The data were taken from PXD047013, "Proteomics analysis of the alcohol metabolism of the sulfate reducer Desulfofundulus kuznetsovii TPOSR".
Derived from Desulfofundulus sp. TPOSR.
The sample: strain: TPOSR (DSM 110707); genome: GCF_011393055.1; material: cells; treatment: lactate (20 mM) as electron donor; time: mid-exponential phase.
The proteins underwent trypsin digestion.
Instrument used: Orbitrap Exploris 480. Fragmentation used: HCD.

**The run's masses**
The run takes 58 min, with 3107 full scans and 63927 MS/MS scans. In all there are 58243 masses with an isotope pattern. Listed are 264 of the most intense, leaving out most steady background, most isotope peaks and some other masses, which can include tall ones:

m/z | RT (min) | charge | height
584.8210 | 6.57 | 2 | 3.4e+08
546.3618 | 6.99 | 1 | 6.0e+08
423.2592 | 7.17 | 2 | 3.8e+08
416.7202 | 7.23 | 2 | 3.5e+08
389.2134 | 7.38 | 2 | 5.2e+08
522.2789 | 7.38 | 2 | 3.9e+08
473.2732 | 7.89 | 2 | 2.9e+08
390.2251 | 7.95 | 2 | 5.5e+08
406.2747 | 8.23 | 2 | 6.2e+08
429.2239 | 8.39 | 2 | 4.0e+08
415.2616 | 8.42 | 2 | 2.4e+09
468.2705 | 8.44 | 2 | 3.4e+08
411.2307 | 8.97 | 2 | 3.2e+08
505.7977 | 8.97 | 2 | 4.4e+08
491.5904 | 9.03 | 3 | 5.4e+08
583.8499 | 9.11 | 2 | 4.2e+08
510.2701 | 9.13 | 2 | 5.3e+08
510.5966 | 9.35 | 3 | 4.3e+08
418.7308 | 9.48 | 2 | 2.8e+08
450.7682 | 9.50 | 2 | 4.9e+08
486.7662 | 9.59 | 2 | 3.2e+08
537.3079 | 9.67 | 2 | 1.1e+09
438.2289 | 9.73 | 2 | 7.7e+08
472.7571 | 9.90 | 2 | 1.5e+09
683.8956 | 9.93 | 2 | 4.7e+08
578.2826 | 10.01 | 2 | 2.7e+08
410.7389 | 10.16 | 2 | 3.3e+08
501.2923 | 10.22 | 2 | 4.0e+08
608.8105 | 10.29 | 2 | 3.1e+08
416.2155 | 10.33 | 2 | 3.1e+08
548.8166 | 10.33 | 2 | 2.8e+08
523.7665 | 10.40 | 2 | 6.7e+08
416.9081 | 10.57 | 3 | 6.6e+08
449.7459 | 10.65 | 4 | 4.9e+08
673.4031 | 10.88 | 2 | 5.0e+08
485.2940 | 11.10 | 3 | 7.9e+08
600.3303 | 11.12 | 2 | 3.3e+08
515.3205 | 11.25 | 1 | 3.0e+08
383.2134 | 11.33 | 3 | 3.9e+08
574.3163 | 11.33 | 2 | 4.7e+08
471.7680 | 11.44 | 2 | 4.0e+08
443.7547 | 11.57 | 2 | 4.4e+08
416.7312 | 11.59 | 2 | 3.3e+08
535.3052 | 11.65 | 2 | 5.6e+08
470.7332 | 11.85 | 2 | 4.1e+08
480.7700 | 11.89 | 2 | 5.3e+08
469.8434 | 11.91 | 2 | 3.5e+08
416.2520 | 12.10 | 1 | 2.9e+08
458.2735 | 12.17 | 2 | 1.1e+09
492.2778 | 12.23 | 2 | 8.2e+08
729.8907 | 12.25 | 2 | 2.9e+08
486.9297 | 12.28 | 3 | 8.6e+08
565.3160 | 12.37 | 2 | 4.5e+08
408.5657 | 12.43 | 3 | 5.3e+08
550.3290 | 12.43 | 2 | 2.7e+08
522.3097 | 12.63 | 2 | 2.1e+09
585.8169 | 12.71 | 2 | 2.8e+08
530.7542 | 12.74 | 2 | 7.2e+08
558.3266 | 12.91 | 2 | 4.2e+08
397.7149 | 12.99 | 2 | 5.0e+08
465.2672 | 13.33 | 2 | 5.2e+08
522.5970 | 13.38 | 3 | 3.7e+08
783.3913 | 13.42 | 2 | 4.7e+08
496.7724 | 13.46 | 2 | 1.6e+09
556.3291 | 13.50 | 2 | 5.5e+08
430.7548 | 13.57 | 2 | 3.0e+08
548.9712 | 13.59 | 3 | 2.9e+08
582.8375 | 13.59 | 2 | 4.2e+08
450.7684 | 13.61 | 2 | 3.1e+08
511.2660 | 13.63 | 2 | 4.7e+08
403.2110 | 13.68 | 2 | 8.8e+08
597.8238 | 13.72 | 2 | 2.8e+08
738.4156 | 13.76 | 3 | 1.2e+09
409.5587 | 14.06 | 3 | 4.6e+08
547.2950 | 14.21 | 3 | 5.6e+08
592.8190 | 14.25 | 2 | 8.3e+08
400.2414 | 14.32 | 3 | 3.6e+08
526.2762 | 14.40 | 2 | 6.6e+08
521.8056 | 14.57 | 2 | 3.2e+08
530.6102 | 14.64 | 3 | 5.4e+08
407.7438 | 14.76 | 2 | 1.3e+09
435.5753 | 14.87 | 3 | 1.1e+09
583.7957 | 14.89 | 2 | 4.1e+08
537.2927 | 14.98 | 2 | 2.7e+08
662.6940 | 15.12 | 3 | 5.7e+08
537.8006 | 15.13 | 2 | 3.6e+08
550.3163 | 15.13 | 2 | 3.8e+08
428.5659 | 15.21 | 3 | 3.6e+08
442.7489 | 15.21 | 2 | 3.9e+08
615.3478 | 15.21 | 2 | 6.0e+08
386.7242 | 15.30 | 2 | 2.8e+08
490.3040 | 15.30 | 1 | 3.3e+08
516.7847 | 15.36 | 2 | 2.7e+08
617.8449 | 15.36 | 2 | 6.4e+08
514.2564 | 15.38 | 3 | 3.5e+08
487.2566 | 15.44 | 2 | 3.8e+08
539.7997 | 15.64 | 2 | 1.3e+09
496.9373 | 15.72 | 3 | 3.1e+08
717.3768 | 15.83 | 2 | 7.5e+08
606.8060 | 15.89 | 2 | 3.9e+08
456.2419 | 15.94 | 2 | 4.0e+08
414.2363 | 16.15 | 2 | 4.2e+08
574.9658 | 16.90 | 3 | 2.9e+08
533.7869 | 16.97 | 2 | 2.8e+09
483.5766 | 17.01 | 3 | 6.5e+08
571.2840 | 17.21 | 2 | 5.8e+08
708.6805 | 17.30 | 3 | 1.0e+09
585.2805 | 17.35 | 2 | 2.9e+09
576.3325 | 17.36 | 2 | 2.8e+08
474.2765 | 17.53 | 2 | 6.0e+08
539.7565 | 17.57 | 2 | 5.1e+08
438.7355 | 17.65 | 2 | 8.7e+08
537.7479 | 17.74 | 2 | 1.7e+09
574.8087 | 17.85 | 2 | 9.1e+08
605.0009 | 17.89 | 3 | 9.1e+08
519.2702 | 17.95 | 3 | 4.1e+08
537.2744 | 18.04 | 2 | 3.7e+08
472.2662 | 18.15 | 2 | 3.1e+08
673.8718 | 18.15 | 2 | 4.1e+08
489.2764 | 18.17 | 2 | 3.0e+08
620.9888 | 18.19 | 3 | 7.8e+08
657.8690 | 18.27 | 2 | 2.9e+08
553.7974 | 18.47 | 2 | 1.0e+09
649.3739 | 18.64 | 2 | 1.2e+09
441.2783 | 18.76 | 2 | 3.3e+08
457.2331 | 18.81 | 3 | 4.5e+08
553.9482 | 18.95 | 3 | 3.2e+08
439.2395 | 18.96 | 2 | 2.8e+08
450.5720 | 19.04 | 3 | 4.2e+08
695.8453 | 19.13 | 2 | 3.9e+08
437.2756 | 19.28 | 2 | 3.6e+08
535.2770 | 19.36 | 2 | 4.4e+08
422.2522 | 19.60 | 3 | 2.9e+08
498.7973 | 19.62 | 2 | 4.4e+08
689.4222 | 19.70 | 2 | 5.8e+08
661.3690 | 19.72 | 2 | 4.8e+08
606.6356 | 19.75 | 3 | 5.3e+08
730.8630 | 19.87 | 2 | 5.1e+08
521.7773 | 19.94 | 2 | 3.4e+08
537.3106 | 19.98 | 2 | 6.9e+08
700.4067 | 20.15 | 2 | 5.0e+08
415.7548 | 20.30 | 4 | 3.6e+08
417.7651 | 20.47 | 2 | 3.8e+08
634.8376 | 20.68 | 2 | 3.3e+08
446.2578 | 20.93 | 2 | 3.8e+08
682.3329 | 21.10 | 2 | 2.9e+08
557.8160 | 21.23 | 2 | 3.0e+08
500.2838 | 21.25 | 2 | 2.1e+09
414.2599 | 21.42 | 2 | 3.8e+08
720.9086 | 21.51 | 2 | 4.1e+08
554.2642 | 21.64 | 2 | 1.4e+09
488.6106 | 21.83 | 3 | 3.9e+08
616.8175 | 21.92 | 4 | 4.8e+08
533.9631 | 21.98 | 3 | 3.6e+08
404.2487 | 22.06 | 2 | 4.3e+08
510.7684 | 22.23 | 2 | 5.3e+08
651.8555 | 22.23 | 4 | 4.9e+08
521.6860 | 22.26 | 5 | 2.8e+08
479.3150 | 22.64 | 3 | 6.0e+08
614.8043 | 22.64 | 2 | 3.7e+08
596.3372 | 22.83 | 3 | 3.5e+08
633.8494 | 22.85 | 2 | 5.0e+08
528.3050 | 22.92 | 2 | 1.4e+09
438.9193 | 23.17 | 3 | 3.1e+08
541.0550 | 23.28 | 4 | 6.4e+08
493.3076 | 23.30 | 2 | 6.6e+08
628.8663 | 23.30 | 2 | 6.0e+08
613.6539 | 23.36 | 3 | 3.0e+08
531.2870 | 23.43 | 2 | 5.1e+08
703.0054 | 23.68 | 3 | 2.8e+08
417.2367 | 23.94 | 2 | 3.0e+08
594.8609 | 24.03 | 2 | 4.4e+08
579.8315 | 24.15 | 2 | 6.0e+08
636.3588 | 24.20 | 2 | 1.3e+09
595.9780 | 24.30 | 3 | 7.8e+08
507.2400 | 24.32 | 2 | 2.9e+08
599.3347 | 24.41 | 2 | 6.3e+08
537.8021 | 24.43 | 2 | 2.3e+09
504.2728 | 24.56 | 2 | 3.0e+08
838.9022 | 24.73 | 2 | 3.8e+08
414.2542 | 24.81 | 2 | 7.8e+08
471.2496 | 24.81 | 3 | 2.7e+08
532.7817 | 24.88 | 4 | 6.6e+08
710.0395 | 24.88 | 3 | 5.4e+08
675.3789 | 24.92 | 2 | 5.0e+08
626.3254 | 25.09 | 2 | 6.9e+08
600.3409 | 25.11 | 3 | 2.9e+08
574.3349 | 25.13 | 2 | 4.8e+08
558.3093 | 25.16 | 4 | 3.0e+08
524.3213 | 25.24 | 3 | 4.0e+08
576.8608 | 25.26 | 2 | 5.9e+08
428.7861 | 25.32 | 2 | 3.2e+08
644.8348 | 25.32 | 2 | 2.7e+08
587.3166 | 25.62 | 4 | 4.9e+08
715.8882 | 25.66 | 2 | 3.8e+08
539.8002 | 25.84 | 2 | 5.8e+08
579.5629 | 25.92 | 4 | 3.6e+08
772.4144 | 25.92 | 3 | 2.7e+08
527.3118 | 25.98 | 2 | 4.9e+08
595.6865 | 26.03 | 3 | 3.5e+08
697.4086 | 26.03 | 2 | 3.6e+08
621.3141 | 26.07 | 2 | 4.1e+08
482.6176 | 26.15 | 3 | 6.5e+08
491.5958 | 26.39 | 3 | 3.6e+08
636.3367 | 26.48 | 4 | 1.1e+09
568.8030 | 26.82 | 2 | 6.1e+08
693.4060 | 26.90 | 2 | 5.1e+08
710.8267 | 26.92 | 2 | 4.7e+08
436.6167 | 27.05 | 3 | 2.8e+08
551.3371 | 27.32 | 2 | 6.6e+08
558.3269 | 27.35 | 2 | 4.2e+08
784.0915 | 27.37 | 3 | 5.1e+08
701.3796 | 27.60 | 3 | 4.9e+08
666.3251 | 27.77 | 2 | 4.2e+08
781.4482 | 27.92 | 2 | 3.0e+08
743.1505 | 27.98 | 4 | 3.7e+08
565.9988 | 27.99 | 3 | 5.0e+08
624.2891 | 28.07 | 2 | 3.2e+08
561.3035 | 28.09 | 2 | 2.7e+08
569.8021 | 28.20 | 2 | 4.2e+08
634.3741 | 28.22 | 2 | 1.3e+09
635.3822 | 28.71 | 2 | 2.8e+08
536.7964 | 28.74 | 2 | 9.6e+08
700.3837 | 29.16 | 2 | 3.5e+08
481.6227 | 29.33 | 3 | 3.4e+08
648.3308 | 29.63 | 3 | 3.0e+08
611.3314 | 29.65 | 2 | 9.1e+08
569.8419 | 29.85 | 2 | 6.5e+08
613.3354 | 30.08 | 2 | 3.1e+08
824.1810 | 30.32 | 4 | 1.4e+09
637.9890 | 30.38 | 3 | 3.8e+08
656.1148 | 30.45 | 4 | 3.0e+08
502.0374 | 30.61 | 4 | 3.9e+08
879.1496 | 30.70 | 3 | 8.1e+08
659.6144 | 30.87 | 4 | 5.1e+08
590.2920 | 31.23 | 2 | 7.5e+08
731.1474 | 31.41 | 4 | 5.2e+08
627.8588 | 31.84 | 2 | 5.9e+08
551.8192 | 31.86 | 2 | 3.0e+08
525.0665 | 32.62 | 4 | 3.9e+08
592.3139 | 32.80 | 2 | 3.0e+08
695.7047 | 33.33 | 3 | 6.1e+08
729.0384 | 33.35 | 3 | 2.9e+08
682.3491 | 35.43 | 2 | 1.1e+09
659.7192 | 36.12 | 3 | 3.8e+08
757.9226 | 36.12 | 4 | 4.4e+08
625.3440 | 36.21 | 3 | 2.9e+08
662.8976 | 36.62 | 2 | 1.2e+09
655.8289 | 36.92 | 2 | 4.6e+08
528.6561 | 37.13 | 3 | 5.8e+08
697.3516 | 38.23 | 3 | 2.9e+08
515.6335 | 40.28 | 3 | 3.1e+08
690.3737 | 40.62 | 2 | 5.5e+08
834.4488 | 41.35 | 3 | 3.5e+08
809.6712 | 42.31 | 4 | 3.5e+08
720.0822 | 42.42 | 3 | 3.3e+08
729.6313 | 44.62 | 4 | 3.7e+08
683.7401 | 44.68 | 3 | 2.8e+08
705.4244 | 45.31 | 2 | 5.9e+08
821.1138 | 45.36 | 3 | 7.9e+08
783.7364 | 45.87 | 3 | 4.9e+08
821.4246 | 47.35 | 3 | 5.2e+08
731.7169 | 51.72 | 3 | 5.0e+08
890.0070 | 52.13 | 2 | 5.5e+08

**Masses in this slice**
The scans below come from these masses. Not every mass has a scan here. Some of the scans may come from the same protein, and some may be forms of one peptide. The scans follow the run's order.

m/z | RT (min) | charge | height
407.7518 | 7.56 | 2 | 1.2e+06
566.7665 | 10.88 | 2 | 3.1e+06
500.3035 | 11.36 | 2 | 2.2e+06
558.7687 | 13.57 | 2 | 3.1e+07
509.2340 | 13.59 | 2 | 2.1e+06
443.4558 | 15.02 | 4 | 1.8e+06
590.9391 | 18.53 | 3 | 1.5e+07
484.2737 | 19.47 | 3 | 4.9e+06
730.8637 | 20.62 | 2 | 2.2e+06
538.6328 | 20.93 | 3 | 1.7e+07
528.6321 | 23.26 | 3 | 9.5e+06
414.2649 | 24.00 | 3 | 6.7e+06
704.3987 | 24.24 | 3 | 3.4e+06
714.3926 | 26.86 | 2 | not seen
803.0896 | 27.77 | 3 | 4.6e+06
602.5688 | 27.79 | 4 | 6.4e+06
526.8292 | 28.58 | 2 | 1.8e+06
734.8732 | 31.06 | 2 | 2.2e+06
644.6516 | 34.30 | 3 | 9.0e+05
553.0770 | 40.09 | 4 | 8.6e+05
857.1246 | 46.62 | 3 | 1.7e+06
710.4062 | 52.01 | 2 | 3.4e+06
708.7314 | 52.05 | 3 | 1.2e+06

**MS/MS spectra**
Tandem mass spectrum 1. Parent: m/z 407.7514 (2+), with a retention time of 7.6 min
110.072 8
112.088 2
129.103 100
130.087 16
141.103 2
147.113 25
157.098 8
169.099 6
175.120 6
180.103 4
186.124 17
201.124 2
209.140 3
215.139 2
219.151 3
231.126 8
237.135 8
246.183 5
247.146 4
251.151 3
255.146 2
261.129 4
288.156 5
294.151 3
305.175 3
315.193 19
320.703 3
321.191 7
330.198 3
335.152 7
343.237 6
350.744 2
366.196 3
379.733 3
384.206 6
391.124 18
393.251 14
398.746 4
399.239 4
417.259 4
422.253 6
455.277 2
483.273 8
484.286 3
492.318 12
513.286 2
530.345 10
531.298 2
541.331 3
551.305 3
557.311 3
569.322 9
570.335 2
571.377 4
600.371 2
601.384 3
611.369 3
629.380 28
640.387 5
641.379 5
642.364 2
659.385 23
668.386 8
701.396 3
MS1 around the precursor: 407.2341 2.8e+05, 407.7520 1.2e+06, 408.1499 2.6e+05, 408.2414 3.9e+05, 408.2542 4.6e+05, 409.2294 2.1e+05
Ions assigned:
147.113	y1 +K
246.183	y2 +V
393.251	y3 +F
492.318	y4 +V
629.380	y5 +H
315.193	y5++
186.124	b2 +GK
422.253	b4 +HV
569.322	b5 +F
668.386	b6 +V
129.103	y1-H2O
130.087	y1-NH3
169.099	b2-NH3
305.175	b3-H2O
551.305	b5-H2O
541.331	a5
398.746	prec-H2O++
399.239	prec-NH3++
384.206	HVF internal
483.273	HVFV internal
110.072	imm(H)
Hits:
1) GKHVFVK, probability 99%
Protein: 7-carboxy-7-deazaguanine synthase (queE, A0A1M6DGC1, Desulfofundulus thermosubterraneus)

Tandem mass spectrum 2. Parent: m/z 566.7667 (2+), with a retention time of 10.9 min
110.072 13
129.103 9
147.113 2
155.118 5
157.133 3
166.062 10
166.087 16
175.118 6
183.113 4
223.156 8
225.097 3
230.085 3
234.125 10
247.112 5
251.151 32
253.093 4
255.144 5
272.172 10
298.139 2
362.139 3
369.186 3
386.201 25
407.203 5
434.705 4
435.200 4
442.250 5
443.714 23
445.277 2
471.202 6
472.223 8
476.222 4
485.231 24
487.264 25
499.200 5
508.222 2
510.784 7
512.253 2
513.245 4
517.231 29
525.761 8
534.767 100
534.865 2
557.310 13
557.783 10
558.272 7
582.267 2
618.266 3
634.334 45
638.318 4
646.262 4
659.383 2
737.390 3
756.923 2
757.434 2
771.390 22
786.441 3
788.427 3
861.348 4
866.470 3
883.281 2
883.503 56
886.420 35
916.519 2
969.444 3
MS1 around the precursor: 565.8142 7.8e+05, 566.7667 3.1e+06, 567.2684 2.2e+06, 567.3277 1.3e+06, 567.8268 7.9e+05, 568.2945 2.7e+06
Ions assigned:
175.118	y1 +R
272.172	y2 +P
487.264	y4 +TN
634.334	y5 +F
771.390	y6 +H
386.201	y6++
886.420	y7 +D
443.714	y7++
517.231	y8++ +M[+15.9949]
247.112	b2 +VM[+15.9949]
362.139	b3 +D
499.200	b4 +H
646.262	b5 +F
255.144	y2-NH3
369.186	y3-NH3
434.705	y7-H2O++
435.200	y7-NH3++
485.231	y8-CH4SO++
508.222	y8-H2O++
183.113	b2-CH4SO
298.139	b3-CH4SO
582.267	b5-CH4SO
471.202	b8-NH3++
534.767	prec-CH4SO++
225.097	DH-CO internal
253.093	DH internal
110.072	imm(H)
Hits:
1) VM[+15.9949]DHFTNPR, probability 99%
Protein: Nitrogen fixation protein NifU (SAMN02745219_02286, A0A1M6IDA3, Desulfofundulus thermosubterraneus)

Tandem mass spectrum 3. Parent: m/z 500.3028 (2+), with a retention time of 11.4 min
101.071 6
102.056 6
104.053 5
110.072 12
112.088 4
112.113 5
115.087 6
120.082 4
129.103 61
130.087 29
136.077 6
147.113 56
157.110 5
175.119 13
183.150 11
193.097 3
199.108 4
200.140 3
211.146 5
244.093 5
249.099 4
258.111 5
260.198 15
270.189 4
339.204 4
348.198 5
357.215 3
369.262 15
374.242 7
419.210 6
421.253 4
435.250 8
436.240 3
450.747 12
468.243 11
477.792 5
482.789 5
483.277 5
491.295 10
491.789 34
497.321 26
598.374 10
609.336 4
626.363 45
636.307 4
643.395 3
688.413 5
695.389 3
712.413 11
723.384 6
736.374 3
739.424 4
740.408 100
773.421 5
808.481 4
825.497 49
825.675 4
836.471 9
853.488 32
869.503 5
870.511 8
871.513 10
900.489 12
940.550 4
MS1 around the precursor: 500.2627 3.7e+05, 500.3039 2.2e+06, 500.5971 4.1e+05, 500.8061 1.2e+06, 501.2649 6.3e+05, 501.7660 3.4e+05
Ions assigned:
147.113	y1 +K
260.198	y2 +L
374.242	y3 +N
369.262	b3 +RLV
497.321	b4 +Q
626.363	b5 +E
740.408	b6 +N
853.488	b7 +L
129.103	y1-H2O
130.087	y1-NH3
357.215	y3-NH3
609.336	b5-NH3
723.384	b6-NH3
836.471	b7-NH3
712.413	a6
825.497	a7
491.295	prec-H2O++
491.789	prec-NH3++
244.093	EN internal
258.111	QE internal
101.071	imm(Q)
102.056	imm(E)
112.088	imm(R-NH3)
Hits:
1) RLVQENLK, probability 99%
Protein: Ribosome biogenesis GTPase A (SAMN02745219_02977, A0A1M6KUZ8, Desulfofundulus thermosubterraneus)

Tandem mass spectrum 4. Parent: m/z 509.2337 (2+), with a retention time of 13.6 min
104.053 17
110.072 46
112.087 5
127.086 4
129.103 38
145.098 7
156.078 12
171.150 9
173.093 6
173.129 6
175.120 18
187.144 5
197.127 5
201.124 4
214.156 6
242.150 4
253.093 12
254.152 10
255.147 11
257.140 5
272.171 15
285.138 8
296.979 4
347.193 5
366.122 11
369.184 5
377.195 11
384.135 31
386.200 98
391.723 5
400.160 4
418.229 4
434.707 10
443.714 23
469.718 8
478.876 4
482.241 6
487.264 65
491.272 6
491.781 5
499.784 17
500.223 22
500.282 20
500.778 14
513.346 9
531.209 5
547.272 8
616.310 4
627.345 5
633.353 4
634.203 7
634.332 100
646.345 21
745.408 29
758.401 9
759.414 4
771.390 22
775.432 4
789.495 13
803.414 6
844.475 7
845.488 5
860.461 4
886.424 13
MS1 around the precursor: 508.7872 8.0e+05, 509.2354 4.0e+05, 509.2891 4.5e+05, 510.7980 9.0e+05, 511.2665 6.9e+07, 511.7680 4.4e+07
Against scan 2, this peptide measures about 115.07 Da lighter. Recurring here: that scan's y1, y2, y4, y5, y6, y6++, y7 and y7++. Moved by the same mass: that scan's b4 to 384.135 (b3 here), b5 to 531.209 (b4 here).
Ions assigned:
175.120	y1 +R
272.171	y2 +P
487.264	y4 +TN
634.332	y5 +F
771.390	y6 +H
386.200	y6++
886.424	y7 +D
443.714	y7++
384.135	b3 +MDH
531.209	b4 +F
255.147	y2-NH3
369.184	y3-NH3
377.195	y6-H2O++
434.707	y7-H2O++
366.122	b3-H2O
500.223	prec-H2O++
253.093	DH internal
257.140	HF-CO internal
285.138	HF internal
104.053	imm(M)
110.072	imm(H)
112.087	imm(R-NH3)
Hits:
1) MDHFTNPR, probability 99%
Protein: Nitrogen fixation protein NifU (SAMN02745219_02286, A0A1M6IDA3, Desulfofundulus thermosubterraneus)

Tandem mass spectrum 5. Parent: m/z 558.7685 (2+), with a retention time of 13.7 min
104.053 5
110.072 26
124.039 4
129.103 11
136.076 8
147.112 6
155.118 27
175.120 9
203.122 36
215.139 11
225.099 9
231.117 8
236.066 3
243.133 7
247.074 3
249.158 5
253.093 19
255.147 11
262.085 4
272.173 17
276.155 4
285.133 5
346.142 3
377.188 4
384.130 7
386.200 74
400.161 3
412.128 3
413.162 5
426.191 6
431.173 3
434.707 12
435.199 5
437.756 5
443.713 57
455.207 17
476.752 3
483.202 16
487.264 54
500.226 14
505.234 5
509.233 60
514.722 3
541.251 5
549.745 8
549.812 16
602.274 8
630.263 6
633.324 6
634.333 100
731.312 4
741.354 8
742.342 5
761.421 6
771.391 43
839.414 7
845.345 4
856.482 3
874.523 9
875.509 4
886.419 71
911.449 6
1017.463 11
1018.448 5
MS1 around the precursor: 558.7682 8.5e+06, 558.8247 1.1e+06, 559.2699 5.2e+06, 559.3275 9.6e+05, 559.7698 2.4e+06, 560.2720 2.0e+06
Against scan 2, this peptide measures about 16.00 Da lighter. The peaks in common include that scan's y1, y2, y4, y5, y6, y6++, y7 and y7++. Shifted by that mass, divided by the ion's charge: scan 2's b2 to 231.117, b3 to 346.142, b4 to 483.202, y8++ to 509.233.
Ions assigned:
175.120	y1 +R
272.173	y2 +P
487.264	y4 +TN
634.333	y5 +F
771.391	y6 +H
386.200	y6++
886.419	y7 +D
443.713	y7++
1017.463	y8 +M
509.233	y8++
231.117	b2 +VM
346.142	b3 +D
483.202	b4 +H
731.312	b6 +FT
255.147	y2-NH3
434.707	y7-H2O++
435.199	y7-NH3++
500.226	y8-H2O++
203.122	a2
455.207	a4
225.099	DH-CO internal
247.074	MD internal
253.093	DH internal
285.133	HF internal
400.161	DHF internal
104.053	imm(M)
110.072	imm(H)
Hits:
1) VMDHFTNPR, probability 99%
Protein: Nitrogen fixation protein NifU (SAMN02745219_02286, A0A1M6IDA3, Desulfofundulus thermosubterraneus)

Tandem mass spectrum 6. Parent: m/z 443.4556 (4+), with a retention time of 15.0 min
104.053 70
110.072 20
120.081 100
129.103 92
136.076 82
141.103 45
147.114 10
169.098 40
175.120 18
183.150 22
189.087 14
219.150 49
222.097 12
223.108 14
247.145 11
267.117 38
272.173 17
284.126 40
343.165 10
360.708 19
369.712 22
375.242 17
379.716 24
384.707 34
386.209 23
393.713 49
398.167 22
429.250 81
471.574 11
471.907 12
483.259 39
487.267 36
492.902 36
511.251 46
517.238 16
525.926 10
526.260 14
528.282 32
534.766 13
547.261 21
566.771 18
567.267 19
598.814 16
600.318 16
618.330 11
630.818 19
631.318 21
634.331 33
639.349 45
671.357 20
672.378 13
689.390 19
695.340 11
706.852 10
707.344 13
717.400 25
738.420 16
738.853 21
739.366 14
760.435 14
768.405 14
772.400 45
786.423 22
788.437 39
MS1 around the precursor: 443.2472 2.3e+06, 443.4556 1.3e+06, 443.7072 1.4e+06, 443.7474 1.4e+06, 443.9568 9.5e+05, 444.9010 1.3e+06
Relative to scan 2, the neutral mass is about 638.27 Da heavier. The peaks in common include that scan's y1, y2, y4, y5 and y8++.
Ions assigned:
175.120	y1 +R
272.173	y2 +P
386.209	y3 +N
487.267	y4 +T
634.331	y5 +F
517.238	y8++ +M[+15.9949]DH
566.771	y9++ +V
630.818	y10++ +K
695.340	y11++ +E
738.853	y12++ +S
492.902	y12+++
547.261	y13+++ +Y
534.766	y9-CH4SO++
598.814	y10-CH4SO++
706.852	y12-CH4SO++
267.117	a2
104.053	imm(M)
110.072	imm(H)
120.081	imm(F)
136.076	imm(Y)
567.267	y9++ 13C
631.318	y10++ 13C
Hits:
1) MYSEKVM[+15.9949]DHFTNPR, probability 99%
Protein: Nitrogen fixation protein NifU (SAMN02745219_02286, A0A1M6IDA3, Desulfofundulus thermosubterraneus)

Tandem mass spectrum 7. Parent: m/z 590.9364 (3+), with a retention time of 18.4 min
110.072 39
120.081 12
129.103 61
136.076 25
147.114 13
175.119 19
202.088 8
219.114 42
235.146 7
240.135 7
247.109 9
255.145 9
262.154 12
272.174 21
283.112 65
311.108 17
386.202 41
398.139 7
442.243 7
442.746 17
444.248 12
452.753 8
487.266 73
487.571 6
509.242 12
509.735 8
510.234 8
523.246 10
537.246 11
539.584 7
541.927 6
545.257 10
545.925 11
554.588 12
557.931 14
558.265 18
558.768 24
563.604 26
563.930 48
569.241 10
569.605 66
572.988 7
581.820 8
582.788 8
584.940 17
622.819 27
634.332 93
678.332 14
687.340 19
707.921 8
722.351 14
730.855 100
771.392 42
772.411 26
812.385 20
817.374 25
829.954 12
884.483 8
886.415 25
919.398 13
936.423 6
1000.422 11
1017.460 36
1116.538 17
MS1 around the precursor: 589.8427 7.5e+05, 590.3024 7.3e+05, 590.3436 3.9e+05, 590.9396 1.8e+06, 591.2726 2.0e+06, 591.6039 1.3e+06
The same neutral mass as scan 6, in a different charge state, but 3 min later. A modification may sit on another residue here, which would move the fragments between the two sites. The peaks in common include that scan's y1, y2, y4 and y5.
Ions assigned:
175.119	y1 +R
272.174	y2 +P
487.266	y4 +TN
634.332	y5 +F
771.392	y6 +H
386.202	y6++
886.415	y7 +D
1017.460	y8 +M
509.242	y8++
1116.538	y9 +V
558.768	y9++
622.819	y10++ +K
687.340	y11++ +E
730.855	y12++ +S
487.571	y12+++
812.385	y13++ +Y
541.927	y13+++
311.108	b2 +M[+15.9949]Y
398.139	b3 +S
1000.422	b8
569.241	b9++ +H
255.145	y2-NH3
678.332	y11-H2O++
722.351	y12-NH3++
247.109	b2-CH4SO
936.423	b8-CH4SO
283.112	a2
569.605	prec-CH4SO+++
584.940	prec-H2O+++
444.248	SEKV internal
110.072	imm(H)
120.081	imm(F)
136.076	imm(Y)
Hits:
1) M[+15.9949]YSEKVMDHFTNPR, probability 99%
Protein: Nitrogen fixation protein NifU (SAMN02745219_02286, A0A1M6IDA3, Desulfofundulus thermosubterraneus)

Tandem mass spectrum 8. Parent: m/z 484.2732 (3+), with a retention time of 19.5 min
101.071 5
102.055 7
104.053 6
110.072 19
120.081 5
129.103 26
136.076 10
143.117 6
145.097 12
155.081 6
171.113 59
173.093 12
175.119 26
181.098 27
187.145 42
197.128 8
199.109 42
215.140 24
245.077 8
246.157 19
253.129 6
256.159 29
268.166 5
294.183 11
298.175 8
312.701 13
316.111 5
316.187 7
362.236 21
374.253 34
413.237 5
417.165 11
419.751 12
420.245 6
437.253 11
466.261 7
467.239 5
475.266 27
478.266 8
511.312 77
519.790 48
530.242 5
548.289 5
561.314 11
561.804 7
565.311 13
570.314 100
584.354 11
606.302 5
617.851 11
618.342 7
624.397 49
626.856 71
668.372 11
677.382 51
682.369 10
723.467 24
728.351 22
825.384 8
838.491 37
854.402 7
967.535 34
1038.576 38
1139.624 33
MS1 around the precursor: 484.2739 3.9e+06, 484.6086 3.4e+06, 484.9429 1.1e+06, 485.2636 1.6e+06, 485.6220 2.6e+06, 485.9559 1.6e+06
Ions assigned:
175.119	y1 +R
246.157	y2 +A
374.253	y3 +K
511.312	y4 +H
256.159	y4++
624.397	y5 +L
312.701	y5++
723.467	y6 +V
362.236	y6++
838.491	y7 +D
419.751	y7++
967.535	y8 +E
1038.576	y9 +A
519.790	y9++
1139.624	y10 +T
570.314	y10++
626.856	y11++ +L
677.382	y12++ +T
199.109	b2 +PT
413.237	b4 +LT
728.351	b7 +AED
475.266	y8-H2O++
561.314	y10-H2O++
561.804	y10-NH3++
617.851	y11-H2O++
618.342	y11-NH3++
668.372	y12-H2O++
181.098	b2-H2O
294.183	b3-H2O
171.113	a2
478.266	prec-H2O+++
145.097	TA-CO internal
155.081	TA-H2O internal
173.093	TA internal
187.145	TL-CO internal
197.128	TL-H2O internal
215.140	TL internal
245.077	ED internal
298.175	TLT-H2O internal
316.187	TLT internal
417.165	TAED internal
102.055	imm(E)
110.072	imm(H)
Hits:
1) PTLTAEDVLHKAR, probability 99%
Protein: Glutamine synthetase (SAMN02745219_02631, A0A1M6JK57, Desulfofundulus thermosubterraneus)

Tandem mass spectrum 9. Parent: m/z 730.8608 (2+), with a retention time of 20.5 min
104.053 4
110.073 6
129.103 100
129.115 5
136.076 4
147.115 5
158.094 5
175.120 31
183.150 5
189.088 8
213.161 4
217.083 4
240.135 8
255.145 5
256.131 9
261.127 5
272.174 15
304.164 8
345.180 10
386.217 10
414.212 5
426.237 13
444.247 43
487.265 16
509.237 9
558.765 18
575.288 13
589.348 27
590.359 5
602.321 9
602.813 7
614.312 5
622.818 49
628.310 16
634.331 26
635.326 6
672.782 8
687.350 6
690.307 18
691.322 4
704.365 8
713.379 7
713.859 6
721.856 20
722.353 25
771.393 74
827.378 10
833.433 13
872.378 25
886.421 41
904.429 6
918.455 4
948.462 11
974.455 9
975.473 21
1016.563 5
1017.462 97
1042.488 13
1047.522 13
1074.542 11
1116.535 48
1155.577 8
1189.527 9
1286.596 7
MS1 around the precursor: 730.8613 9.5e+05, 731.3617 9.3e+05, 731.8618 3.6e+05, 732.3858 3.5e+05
Compared with scan 5, this peptide measures about 344.18 Da heavier. Shared peaks include scan 5's y1, y2, y4, y5, y6, y7, y8 and y8++. Shifted by that mass: that scan's b2 to 575.288 (b5 here), b4 to 827.378 (b7 here).
Ions assigned:
175.120	y1 +R
272.174	y2 +P
386.217	y3 +N
487.265	y4 +T
634.331	y5 +F
771.393	y6 +H
886.421	y7 +D
1017.462	y8 +M
509.237	y8++
1116.535	y9 +V
558.765	y9++
622.818	y10++ +K
687.350	y11++ +E
217.083	b2 +SE
345.180	b3 +K
444.247	b4 +V
575.288	b5 +M
690.307	b6 +D
827.378	b7 +H
974.455	b8 +F
1189.527	b10 +TN
1286.596	b11 +P
158.094	y1-NH3
255.145	y2-NH3
614.312	y10-NH3++
426.237	b4-H2O
189.088	a2
721.856	prec-H2O++
722.353	prec-NH3++
104.053	imm(M)
110.073	imm(H)
129.115	imm(R)
Hits:
1) SEKVMDHFTNPR, probability 90%
Protein: Nitrogen fixation protein NifU (SAMN02745219_02286, A0A1M6IDA3, Desulfofundulus thermosubterraneus)

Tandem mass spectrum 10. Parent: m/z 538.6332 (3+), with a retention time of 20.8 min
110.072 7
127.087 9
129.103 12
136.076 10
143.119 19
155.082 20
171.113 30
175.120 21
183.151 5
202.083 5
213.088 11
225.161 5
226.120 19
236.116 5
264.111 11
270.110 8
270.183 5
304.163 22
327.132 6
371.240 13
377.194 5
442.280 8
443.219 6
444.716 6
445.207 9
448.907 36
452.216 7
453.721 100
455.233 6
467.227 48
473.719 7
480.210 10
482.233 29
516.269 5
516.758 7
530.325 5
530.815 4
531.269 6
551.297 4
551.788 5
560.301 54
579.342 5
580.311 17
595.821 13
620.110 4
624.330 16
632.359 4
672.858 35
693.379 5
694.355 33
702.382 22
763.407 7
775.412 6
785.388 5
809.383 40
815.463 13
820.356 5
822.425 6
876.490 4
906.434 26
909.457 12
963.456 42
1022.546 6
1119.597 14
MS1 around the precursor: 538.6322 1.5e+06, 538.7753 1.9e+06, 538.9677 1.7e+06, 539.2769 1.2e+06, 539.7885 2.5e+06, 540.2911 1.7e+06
Ions assigned:
175.120	y1 +R
371.240	y3 +PV
442.280	y4 +A
579.342	y5 +H
693.379	y6 +N
822.425	y7 +E
909.457	y8 +S
455.233	y8++
1022.546	y9 +L
1119.597	y10 +P
560.301	y10++
595.821	y11++ +A
624.330	y12++ +G
672.858	y13++ +P
448.907	y13+++
171.113	b2 +GL
270.183	b3 +V
551.297	y10-H2O++
551.788	y10-NH3++
143.119	a2
226.120	PGA internal
110.072	imm(H)
Hits:
1) GLVPGAPLSENHAPVR, probability 99%
Protein: Glutamine synthetase (SAMN02745219_02631, A0A1M6JK57, Desulfofundulus thermosubterraneus)

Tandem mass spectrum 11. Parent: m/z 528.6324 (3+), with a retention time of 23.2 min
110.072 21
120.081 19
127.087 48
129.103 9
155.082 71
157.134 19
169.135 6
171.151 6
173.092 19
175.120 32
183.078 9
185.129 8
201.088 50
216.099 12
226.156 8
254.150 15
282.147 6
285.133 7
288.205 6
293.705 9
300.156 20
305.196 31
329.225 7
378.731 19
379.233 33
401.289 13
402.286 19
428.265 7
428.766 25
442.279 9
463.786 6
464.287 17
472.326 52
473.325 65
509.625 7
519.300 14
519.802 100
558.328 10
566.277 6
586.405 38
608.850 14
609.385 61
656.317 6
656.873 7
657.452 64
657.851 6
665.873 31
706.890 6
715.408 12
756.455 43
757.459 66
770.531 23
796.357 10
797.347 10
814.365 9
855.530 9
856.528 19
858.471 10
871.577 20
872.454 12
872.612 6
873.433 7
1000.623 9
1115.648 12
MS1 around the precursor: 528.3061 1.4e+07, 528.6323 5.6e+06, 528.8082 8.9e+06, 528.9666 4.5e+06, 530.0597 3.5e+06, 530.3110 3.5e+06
Ions assigned:
175.120	y1 +R
402.286	y3 +VK
473.325	y4 +A
586.405	y5 +L
293.705	y5++
657.452	y6 +A
329.225	y6++
770.531	y7 +I
871.577	y8 +T
1000.623	y9 +E
1115.648	y10 +N[+0.9840]
558.328	y10++
608.850	y11++ +T
665.873	y12++ +N
715.408	y13++ +V
509.625	y14+++ +P
155.082	b2 +GP
254.150	b3 +V
814.365	b8
656.873	y12-H2O++
706.890	y13-NH3++
796.357	b8-H2O
797.347	b8-NH3
127.087	a2
226.156	a3
157.134	IA-CO internal
185.129	IA internal
216.099	NT internal
Hits:
1) GPVNTN[+0.9840]ETIALAVKR, probability 99%
Protein: Pyruvate kinase C-terminal domain-containing protein (SAMN02745219_01340, A0A1M6EZQ3, Desulfofundulus thermosubterraneus)

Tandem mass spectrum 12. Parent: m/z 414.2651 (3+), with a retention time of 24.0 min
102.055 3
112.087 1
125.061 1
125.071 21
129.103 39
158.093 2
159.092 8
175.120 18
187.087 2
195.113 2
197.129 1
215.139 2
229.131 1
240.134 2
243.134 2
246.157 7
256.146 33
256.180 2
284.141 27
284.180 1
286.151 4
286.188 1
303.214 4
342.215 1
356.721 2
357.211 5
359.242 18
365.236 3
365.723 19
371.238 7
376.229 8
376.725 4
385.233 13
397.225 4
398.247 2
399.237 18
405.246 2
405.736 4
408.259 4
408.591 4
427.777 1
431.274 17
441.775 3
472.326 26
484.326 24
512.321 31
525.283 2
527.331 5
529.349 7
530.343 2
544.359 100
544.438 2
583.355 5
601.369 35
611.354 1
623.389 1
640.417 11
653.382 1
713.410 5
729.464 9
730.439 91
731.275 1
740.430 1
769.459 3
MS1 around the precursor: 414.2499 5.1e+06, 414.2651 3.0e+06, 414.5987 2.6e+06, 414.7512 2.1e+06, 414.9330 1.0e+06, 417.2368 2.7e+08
Ions assigned:
175.120	y1 +R
246.157	y2 +A
359.242	y3 +L
472.326	y4 +L
601.369	y5 +E
527.331	b5
640.417	b6 +L
769.459	b7 +E
385.233	b7++
441.775	b8++ +L
158.093	y1-NH3
229.131	y2-NH3
342.215	y3-NH3
583.355	y5-H2O
623.389	b6-NH3
376.229	b7-H2O++
408.259	prec-H2O+++
408.591	prec-NH3+++
102.055	imm(E)
112.087	imm(R-NH3)
Hits:
1) RLASVLELLAR, probability 65%
2) RLASVLLELAR, probability 10%
The peaks leave doubt about the order of one residue pair.

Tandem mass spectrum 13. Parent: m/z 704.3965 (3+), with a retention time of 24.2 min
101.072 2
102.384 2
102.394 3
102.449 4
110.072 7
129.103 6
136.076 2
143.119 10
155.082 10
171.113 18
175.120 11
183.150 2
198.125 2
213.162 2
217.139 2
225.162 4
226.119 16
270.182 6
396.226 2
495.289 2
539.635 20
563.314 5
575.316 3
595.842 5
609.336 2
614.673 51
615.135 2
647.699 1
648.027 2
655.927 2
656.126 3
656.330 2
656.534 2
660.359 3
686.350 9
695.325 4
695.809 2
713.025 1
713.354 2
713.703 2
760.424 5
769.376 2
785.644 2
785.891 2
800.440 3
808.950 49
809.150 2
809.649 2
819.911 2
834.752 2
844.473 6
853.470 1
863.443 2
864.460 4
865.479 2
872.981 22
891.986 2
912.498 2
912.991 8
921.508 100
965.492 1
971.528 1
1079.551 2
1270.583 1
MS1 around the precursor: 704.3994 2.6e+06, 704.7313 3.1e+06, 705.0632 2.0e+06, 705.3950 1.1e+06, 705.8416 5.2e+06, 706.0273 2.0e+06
Relative to scan 10, this peptide measures about 497.29 Da heavier. Recurring here: that scan's b2, b3 and y1. Moved by the same mass, divided by the ion's charge: that scan's y10++ to 808.950 (y14++ here), y11++ to 844.473 (y15++ here), y12++ to 872.981 (y16++ here), y13+++ to 614.673 (y17+++ here).
Ions assigned:
175.120	y1 +R
595.842	y10++
660.359	y11++ +E
760.424	y13++ +LS
808.950	y14++ +P
844.473	y15++ +A
872.981	y16++ +G
614.673	y17+++ +P
647.699	y18+++ +V
171.113	b2 +GL
270.182	b3 +V
495.289	b6 +PGA
921.508	b10
800.440	y14-NH3++
864.460	y16-NH3++
912.498	y17-H2O++
912.991	y17-NH3++
143.119	a2
155.082	PG internal
213.162	LV internal
226.119	PGA internal
110.072	imm(H)
648.027	y18+++ 13C
Hits:
1) GLVPGAPLSENHAPVRELVR, probability 90%
Protein: Glutamine synthetase (SAMN02745219_02631, A0A1M6JK57, Desulfofundulus thermosubterraneus)

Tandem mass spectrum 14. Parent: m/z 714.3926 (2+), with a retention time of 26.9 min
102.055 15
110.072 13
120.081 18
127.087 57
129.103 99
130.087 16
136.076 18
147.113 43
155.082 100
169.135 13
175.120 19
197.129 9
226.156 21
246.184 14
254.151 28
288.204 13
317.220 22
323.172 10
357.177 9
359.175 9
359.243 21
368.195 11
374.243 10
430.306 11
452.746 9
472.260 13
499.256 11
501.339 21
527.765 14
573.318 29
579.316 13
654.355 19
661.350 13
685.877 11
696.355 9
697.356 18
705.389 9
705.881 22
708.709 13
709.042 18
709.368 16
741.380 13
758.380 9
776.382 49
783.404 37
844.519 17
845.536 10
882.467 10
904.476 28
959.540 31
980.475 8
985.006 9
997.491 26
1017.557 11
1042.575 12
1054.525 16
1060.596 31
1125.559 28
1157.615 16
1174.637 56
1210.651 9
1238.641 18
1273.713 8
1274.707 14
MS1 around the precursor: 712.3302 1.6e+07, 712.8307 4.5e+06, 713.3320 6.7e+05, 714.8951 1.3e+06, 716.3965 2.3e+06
Against scan 11, this peptide measures about 156.10 Da lighter. The peaks in common include that scan's b2 and b3. Shifted by that mass: that scan's y3 to 246.184 (y2 here), y4 to 317.220 (y3 here), y5 to 430.306 (y4 here), y6 to 501.339 (y5 here), y9 to 844.519 (y8 here).
Ions assigned:
147.113	y1 +K
246.184	y2 +V
317.220	y3 +A
430.306	y4 +L
501.339	y5 +A
844.519	y8 +ETI
959.540	y9 +N[+0.9840]
1060.596	y10 +T
1174.637	y11 +N
1273.713	y12 +V
685.877	y13++ +P
155.082	b2 +GP
254.151	b3 +V
368.195	b4 +N
129.103	y1-H2O
130.087	y1-NH3
1042.575	y10-H2O
1157.615	y11-NH3
579.316	y11-NH3++
980.475	b10-H2O
127.087	a2
226.156	a3
705.389	prec-H2O++
705.881	prec-NH3++
169.135	PV-CO internal
197.129	PV internal
102.055	imm(E)
Hits:
1) GPVNTN[+0.9840]ETIALAVK, probability 99%
Protein: Pyruvate kinase C-terminal domain-containing protein (SAMN02745219_01340, A0A1M6EZQ3, Desulfofundulus thermosubterraneus)

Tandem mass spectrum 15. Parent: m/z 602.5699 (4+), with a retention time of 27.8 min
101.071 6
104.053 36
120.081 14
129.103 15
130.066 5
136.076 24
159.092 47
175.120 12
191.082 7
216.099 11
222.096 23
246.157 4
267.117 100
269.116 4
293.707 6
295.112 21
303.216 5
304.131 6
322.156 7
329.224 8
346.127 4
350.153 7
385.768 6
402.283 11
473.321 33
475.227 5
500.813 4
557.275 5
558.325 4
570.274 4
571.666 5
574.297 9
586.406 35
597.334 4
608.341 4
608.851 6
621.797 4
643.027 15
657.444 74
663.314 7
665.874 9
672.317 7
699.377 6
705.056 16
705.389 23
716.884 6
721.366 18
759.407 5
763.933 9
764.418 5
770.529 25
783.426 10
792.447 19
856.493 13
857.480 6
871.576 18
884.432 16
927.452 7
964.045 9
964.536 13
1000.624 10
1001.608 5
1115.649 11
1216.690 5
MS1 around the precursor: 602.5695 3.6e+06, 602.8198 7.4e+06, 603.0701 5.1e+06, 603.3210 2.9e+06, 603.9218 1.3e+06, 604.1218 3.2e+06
Compared with scan 11, the neutral mass is about 823.38 Da heavier. Recurring here: scan 11's y6++, y7, y8, y9, y10, y10++, y11++ and y12++.
Ions assigned:
175.120	y1 +R
303.216	y2 +K
402.283	y3 +V
473.321	y4 +A
586.406	y5 +L
293.707	y5++
657.444	y6 +A
329.224	y6++
770.529	y7 +I
385.768	y7++
871.576	y8 +T
1000.624	y9 +E
500.813	y9++
1115.649	y10 +N[+0.9840]
558.325	y10++
1216.690	y11 +T
608.851	y11++
665.874	y12++ +N
763.933	y14++ +PV
792.447	y15++ +G
856.493	y16++ +K
964.045	y18++ +SQ
643.027	y18+++
705.056	y19+++ +W
759.407	y20+++ +Y
295.112	b2 +MY
267.117	a2
216.099	SQ internal
322.156	YW-CO internal
346.127	TN[+0.9840]E internal
350.153	YW internal
101.071	imm(Q)
104.053	imm(M)
136.076	imm(Y)
159.092	imm(W)
705.389	y19+++ 13C
Hits:
1) MYWSQKGPVNTN[+0.9840]ETIALAVKR, probability 99%
Protein: Pyruvate kinase C-terminal domain-containing protein (SAMN02745219_01340, A0A1M6EZQ3, Desulfofundulus thermosubterraneus)

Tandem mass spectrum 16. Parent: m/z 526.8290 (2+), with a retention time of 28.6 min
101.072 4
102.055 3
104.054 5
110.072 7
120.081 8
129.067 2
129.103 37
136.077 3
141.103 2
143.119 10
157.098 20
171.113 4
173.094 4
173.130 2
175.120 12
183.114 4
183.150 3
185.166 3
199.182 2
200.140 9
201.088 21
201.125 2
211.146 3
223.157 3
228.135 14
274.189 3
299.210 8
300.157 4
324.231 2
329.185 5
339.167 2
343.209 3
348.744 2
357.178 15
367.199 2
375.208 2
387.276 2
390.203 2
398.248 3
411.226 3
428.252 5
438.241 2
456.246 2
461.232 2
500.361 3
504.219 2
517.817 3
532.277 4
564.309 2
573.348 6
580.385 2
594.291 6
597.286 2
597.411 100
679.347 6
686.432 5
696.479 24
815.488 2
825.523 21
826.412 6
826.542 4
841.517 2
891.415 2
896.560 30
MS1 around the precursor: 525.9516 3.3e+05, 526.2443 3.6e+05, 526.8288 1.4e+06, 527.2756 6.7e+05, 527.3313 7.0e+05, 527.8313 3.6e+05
Ions assigned: no assignments
Hits: no peptide assigned

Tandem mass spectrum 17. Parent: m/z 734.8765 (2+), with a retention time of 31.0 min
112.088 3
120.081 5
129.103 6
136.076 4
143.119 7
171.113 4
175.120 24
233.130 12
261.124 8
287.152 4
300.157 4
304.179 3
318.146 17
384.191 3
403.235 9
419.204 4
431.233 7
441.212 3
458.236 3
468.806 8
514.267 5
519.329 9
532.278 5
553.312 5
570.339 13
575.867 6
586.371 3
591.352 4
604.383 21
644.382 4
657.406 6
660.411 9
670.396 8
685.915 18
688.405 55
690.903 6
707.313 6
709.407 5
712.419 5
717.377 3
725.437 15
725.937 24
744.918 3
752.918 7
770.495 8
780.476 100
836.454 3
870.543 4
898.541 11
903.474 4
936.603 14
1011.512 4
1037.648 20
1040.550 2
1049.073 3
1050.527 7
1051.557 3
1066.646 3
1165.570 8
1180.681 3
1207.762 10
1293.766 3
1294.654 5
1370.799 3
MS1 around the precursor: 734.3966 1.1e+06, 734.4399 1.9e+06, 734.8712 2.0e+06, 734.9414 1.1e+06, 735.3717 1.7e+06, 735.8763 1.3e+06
Ions assigned:
175.120	y1 +R
458.236	y4 +GPE
903.474	y8
1050.527	y9 +F
304.179	b2 +FR
419.204	b3 +D
1011.512	b8
1165.570	b10 +GP
384.191	y3-NH3
441.212	y4-NH3
287.152	b2-NH3
112.088	imm(R-NH3)
120.081	imm(F)
Hits:
1) FRDFGQLFGPER, probability 90%
Protein: DEAD/DEAH box helicase (SAMN02745219_00269, A0A1M6B103, Desulfofundulus thermosubterraneus)

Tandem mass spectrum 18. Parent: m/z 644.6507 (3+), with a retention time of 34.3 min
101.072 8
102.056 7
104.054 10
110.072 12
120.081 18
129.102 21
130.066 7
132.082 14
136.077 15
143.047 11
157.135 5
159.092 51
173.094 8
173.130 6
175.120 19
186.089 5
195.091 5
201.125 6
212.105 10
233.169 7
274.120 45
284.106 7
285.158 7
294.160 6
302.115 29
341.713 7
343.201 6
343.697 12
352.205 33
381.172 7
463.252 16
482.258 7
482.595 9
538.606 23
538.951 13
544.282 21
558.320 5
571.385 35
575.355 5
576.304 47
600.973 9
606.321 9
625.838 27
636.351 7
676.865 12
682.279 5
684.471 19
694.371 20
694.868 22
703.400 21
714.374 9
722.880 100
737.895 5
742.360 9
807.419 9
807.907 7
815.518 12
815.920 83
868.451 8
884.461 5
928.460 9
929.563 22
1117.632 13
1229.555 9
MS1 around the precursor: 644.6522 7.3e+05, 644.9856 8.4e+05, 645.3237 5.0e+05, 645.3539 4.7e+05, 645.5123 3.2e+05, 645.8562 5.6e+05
Ions assigned:
175.120	y1 +R
703.400	y5
352.205	y5++
576.304	y9++
625.838	y10++ +V
694.371	y11++ +H
722.880	y12++ +G
482.258	y12+++
815.920	y13++ +W
544.282	y13+++
302.115	b2 +DW
682.279	b5 +WGH
1229.555	b10
558.320	y4-NH3
284.106	b2-H2O
274.120	a2
195.091	GH internal
294.160	GHV internal
381.172	WGH internal
101.072	imm(Q)
110.072	imm(H)
120.081	imm(F)
136.077	imm(Y)
159.092	imm(W)
482.595	y12+++ 13C
694.868	y11++ 13C
Hits:
1) DWWGHVGLYDQPFRR, probability 99%
Protein: Sporulation and spore germination (SAMN02745219_00372, A0A1M6BBS1, Desulfofundulus thermosubterraneus)

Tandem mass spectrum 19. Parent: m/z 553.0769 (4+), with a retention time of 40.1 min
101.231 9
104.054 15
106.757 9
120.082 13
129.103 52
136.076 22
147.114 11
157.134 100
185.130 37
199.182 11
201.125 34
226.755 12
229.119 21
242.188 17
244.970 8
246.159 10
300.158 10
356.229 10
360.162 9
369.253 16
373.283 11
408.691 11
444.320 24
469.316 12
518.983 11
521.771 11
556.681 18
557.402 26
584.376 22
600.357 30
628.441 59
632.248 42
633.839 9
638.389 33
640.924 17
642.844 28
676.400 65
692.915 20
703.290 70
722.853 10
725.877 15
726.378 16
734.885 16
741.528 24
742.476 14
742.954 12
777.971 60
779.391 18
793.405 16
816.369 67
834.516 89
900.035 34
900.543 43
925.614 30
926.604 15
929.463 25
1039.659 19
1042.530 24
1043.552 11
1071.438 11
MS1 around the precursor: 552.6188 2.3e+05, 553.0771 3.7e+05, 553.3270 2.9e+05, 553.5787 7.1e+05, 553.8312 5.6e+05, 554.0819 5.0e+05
Ions assigned:
147.114	y1 +K
373.283	y3 +LL
444.320	y4 +A
557.402	y5 +L
628.441	y6 +A
741.528	y7 +I
925.614	y9 +PS
1039.659	y10 +N
584.376	y11++ +K
640.924	y12++ +L
632.248	b5
703.290	b6 +A
816.369	b7 +L
408.691	b7++
929.463	b8 +I
1042.530	b9 +L
521.771	b9++
642.844	b11++ +KN
734.885	b13++ +PS
129.103	y1-H2O
242.188	y2-H2O
633.839	b11-H2O++
725.877	b13-H2O++
726.378	b13-NH3++
300.158	DAL internal
356.229	LKN internal
369.253	IALA internal
469.316	ILKN internal
104.054	imm(M)
Hits:
1) NRDMDALILKNPSIALALLK, probability 99%
Protein: CRP/FNR family transcriptional regulator, anaerobic regulatory protein (SAMN02745219_01328, A0A1M6EYD7, Desulfofundulus thermosubterraneus)

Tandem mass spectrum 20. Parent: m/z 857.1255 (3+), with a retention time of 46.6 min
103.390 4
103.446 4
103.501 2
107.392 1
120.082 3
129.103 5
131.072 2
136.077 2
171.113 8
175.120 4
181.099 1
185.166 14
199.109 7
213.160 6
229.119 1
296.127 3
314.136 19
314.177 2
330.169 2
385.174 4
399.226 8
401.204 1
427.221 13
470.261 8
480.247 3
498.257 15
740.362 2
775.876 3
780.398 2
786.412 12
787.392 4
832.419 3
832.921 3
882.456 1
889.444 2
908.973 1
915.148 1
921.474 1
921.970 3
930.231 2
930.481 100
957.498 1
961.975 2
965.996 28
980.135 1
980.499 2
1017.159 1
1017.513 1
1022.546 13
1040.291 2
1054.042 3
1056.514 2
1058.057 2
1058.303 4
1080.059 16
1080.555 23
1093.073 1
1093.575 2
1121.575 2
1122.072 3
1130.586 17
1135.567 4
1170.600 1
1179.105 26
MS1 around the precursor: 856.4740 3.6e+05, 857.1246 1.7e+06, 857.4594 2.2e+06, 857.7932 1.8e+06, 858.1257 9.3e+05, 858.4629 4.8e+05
Ions assigned:
175.120	y1 +R
1135.567	y9
740.362	y12++ +AWS
775.876	y13++ +A
832.419	y14++ +L
930.481	y16++ +PV
965.996	y17++ +A
1022.546	y18++ +L
1080.059	y19++ +D
1130.586	y20++ +T
1179.105	y21++ +P
786.412	y21+++
213.160	b2 +LV
921.474	y16-H2O++
921.970	y16-NH3++
957.498	y17-NH3++
1121.575	y20-H2O++
1122.072	y20-NH3++
1170.600	y21-NH3++
185.166	a2
171.113	PT-CO internal
181.099	PT-H2O internal
199.109	PT internal
229.119	DL internal
296.127	PTD-H2O internal
314.136	PTD internal
330.169	TDL internal
401.204	TDLA internal
427.221	PTDL internal
498.257	PTDLA internal
832.921	y14++ 13C
1080.555	y19++ 13C
Hits:
1) LVPTDLAPVLAAWSEENRSTMIR, probability 99%
Protein: Glutamine synthetase (SAMN02745219_02631, A0A1M6JK57, Desulfofundulus thermosubterraneus)

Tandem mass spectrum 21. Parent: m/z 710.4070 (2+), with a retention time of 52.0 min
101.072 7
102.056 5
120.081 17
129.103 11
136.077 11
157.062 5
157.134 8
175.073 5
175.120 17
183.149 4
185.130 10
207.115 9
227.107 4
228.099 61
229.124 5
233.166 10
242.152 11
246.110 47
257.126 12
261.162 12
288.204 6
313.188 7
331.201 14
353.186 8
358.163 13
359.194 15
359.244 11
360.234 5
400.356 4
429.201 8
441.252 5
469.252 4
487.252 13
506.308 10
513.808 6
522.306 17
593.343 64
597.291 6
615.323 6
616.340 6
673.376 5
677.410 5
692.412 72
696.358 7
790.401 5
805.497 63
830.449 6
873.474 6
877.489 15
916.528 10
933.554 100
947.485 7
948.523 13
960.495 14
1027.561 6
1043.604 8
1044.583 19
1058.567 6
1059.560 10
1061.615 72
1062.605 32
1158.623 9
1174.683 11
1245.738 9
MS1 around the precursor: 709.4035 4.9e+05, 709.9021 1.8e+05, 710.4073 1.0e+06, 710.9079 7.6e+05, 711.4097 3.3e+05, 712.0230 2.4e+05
Ions assigned:
175.120	y1 +R
288.204	y2 +L
359.244	y3 +A
506.308	y4 +F
593.343	y5 +S
692.412	y6 +V
805.497	y7 +L
933.554	y8 +Q
1061.615	y9 +Q
1245.738	y11 +AL
175.073	b2 +SS
246.110	b3 +A
359.194	b4 +L
487.252	b5 +Q
916.528	y8-NH3
1043.604	y9-H2O
1044.583	y9-NH3
522.306	y9-H2O++
157.062	b2-H2O
228.099	b3-H2O
331.201	a4
157.134	AL-CO internal
185.130	AL internal
242.152	LQ internal
257.126	QQ internal
313.188	ALQ internal
101.072	imm(Q)
120.081	imm(F)
Hits:
1) SSALQQLVSFALR, probability 99%
Protein: Uncharacterized protein family (UPF0175) (SAMN02745219_02624, A0A1M6JJN1, Desulfofundulus thermosubterraneus)

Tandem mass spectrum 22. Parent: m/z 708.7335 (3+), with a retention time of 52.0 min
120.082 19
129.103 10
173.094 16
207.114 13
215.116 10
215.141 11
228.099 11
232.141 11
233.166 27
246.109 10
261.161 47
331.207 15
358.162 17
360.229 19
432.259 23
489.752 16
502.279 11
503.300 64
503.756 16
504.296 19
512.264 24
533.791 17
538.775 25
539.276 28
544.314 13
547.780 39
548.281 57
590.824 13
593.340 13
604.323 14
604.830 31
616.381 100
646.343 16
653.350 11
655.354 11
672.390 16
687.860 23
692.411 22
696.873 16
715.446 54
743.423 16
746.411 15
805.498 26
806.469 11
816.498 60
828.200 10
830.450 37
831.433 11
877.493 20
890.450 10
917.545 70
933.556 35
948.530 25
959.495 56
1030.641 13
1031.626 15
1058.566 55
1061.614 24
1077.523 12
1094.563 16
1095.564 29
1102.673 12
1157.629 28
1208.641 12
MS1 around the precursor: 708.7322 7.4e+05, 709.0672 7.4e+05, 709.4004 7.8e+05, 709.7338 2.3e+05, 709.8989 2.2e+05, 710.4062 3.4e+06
Ions assigned:
593.340	y5
692.411	y6 +V
805.498	y7 +L
933.556	y8 +Q
1061.614	y9 +Q
548.281	b4
120.082	imm(F)
Hits:
1) RYLDRSSALQQLVSFALR at M+1, probability 90%
Protein: Uncharacterized protein family (UPF0175) (SAMN02745219_02624, A0A1M6JJN1, Desulfofundulus thermosubterraneus)

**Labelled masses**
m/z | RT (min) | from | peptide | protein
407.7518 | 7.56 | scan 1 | GKHVFVK | queE
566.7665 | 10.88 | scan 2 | VM[+15.9949]DHFTNPR | Nitrogen fixation protein NifU (A0A1M6IDA3)
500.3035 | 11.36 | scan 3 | RLVQENLK | Ribosome biogenesis GTPase A (A0A1M6KUZ8)
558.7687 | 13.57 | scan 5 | VMDHFTNPR | Nitrogen fixation protein NifU (A0A1M6IDA3)
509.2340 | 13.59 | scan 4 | MDHFTNPR | Nitrogen fixation protein NifU (A0A1M6IDA3)
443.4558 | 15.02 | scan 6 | MYSEKVM[+15.9949]DHFTNPR | Nitrogen fixation protein NifU (A0A1M6IDA3)
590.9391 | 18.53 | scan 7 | M[+15.9949]YSEKVMDHFTNPR | Nitrogen fixation protein NifU (A0A1M6IDA3)
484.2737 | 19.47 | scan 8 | PTLTAEDVLHKAR | Glutamine synthetase (A0A1M6JK57)
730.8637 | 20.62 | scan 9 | SEKVMDHFTNPR | Nitrogen fixation protein NifU (A0A1M6IDA3)
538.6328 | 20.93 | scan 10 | GLVPGAPLSENHAPVR | Glutamine synthetase (A0A1M6JK57)
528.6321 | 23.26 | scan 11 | GPVNTN[+0.9840]ETIALAVKR | Pyruvate kinase C-terminal domain-containing protein (A0A1M6EZQ3)
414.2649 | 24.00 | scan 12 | RLASVLELLAR (uncertain) | -
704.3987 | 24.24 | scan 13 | GLVPGAPLSENHAPVRELVR | Glutamine synthetase (A0A1M6JK57)
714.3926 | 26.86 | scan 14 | GPVNTN[+0.9840]ETIALAVK | Pyruvate kinase C-terminal domain-containing protein (A0A1M6EZQ3)
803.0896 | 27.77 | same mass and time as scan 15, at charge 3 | MYWSQKGPVNTN[+0.9840]ETIALAVKR | Pyruvate kinase C-terminal domain-containing protein (A0A1M6EZQ3)
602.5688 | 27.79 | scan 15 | MYWSQKGPVNTN[+0.9840]ETIALAVKR | Pyruvate kinase C-terminal domain-containing protein (A0A1M6EZQ3)
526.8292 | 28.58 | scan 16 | unknown | -
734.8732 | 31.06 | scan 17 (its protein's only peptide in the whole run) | FRDFGQLFGPER | DEAD/DEAH box helicase (A0A1M6B103) (rests on one peptide)
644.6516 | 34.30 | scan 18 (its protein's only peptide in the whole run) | DWWGHVGLYDQPFRR | Sporulation and spore germination (A0A1M6BBS1) (rests on one peptide)
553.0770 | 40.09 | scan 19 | NRDMDALILKNPSIALALLK | CRP/FNR family transcriptional regulator, anaerobic regulatory protein (A0A1M6EYD7)
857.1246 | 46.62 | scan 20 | LVPTDLAPVLAAWSEENRSTMIR | Glutamine synthetase (A0A1M6JK57)
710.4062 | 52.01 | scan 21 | SSALQQLVSFALR | Uncharacterized protein family (UPF0175) (A0A1M6JJN1)
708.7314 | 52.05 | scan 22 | RYLDRSSALQQLVSFALR at M+1 | Uncharacterized protein family (UPF0175) (A0A1M6JJN1)

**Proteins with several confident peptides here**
- Scans 2, 4, 5, 6, 7 and 9: 4 peptides of Nitrogen fixation protein NifU (SAMN02745219_02286, A0A1M6IDA3, Desulfofundulus thermosubterraneus). These scans cover residues 1-14 of its 125 residues.
- Scans 8, 10, 13 and 20: 4 peptides of Glutamine synthetase (SAMN02745219_02631, A0A1M6JK57, Desulfofundulus thermosubterraneus). These scans cover residues 2-14, 298-320 and 360-379 of its 439 residues.
- Scans 11, 14 and 15: 3 peptides of Pyruvate kinase C-terminal domain-containing protein (SAMN02745219_01340, A0A1M6EZQ3, Desulfofundulus thermosubterraneus). These scans cover residues 1-21 of its 181 residues.
- Scans 21 and 22: 2 peptides of Uncharacterized protein family (UPF0175) (SAMN02745219_02624, A0A1M6JJN1, Desulfofundulus thermosubterraneus). These scans cover residues 26-43 of its 109 residues.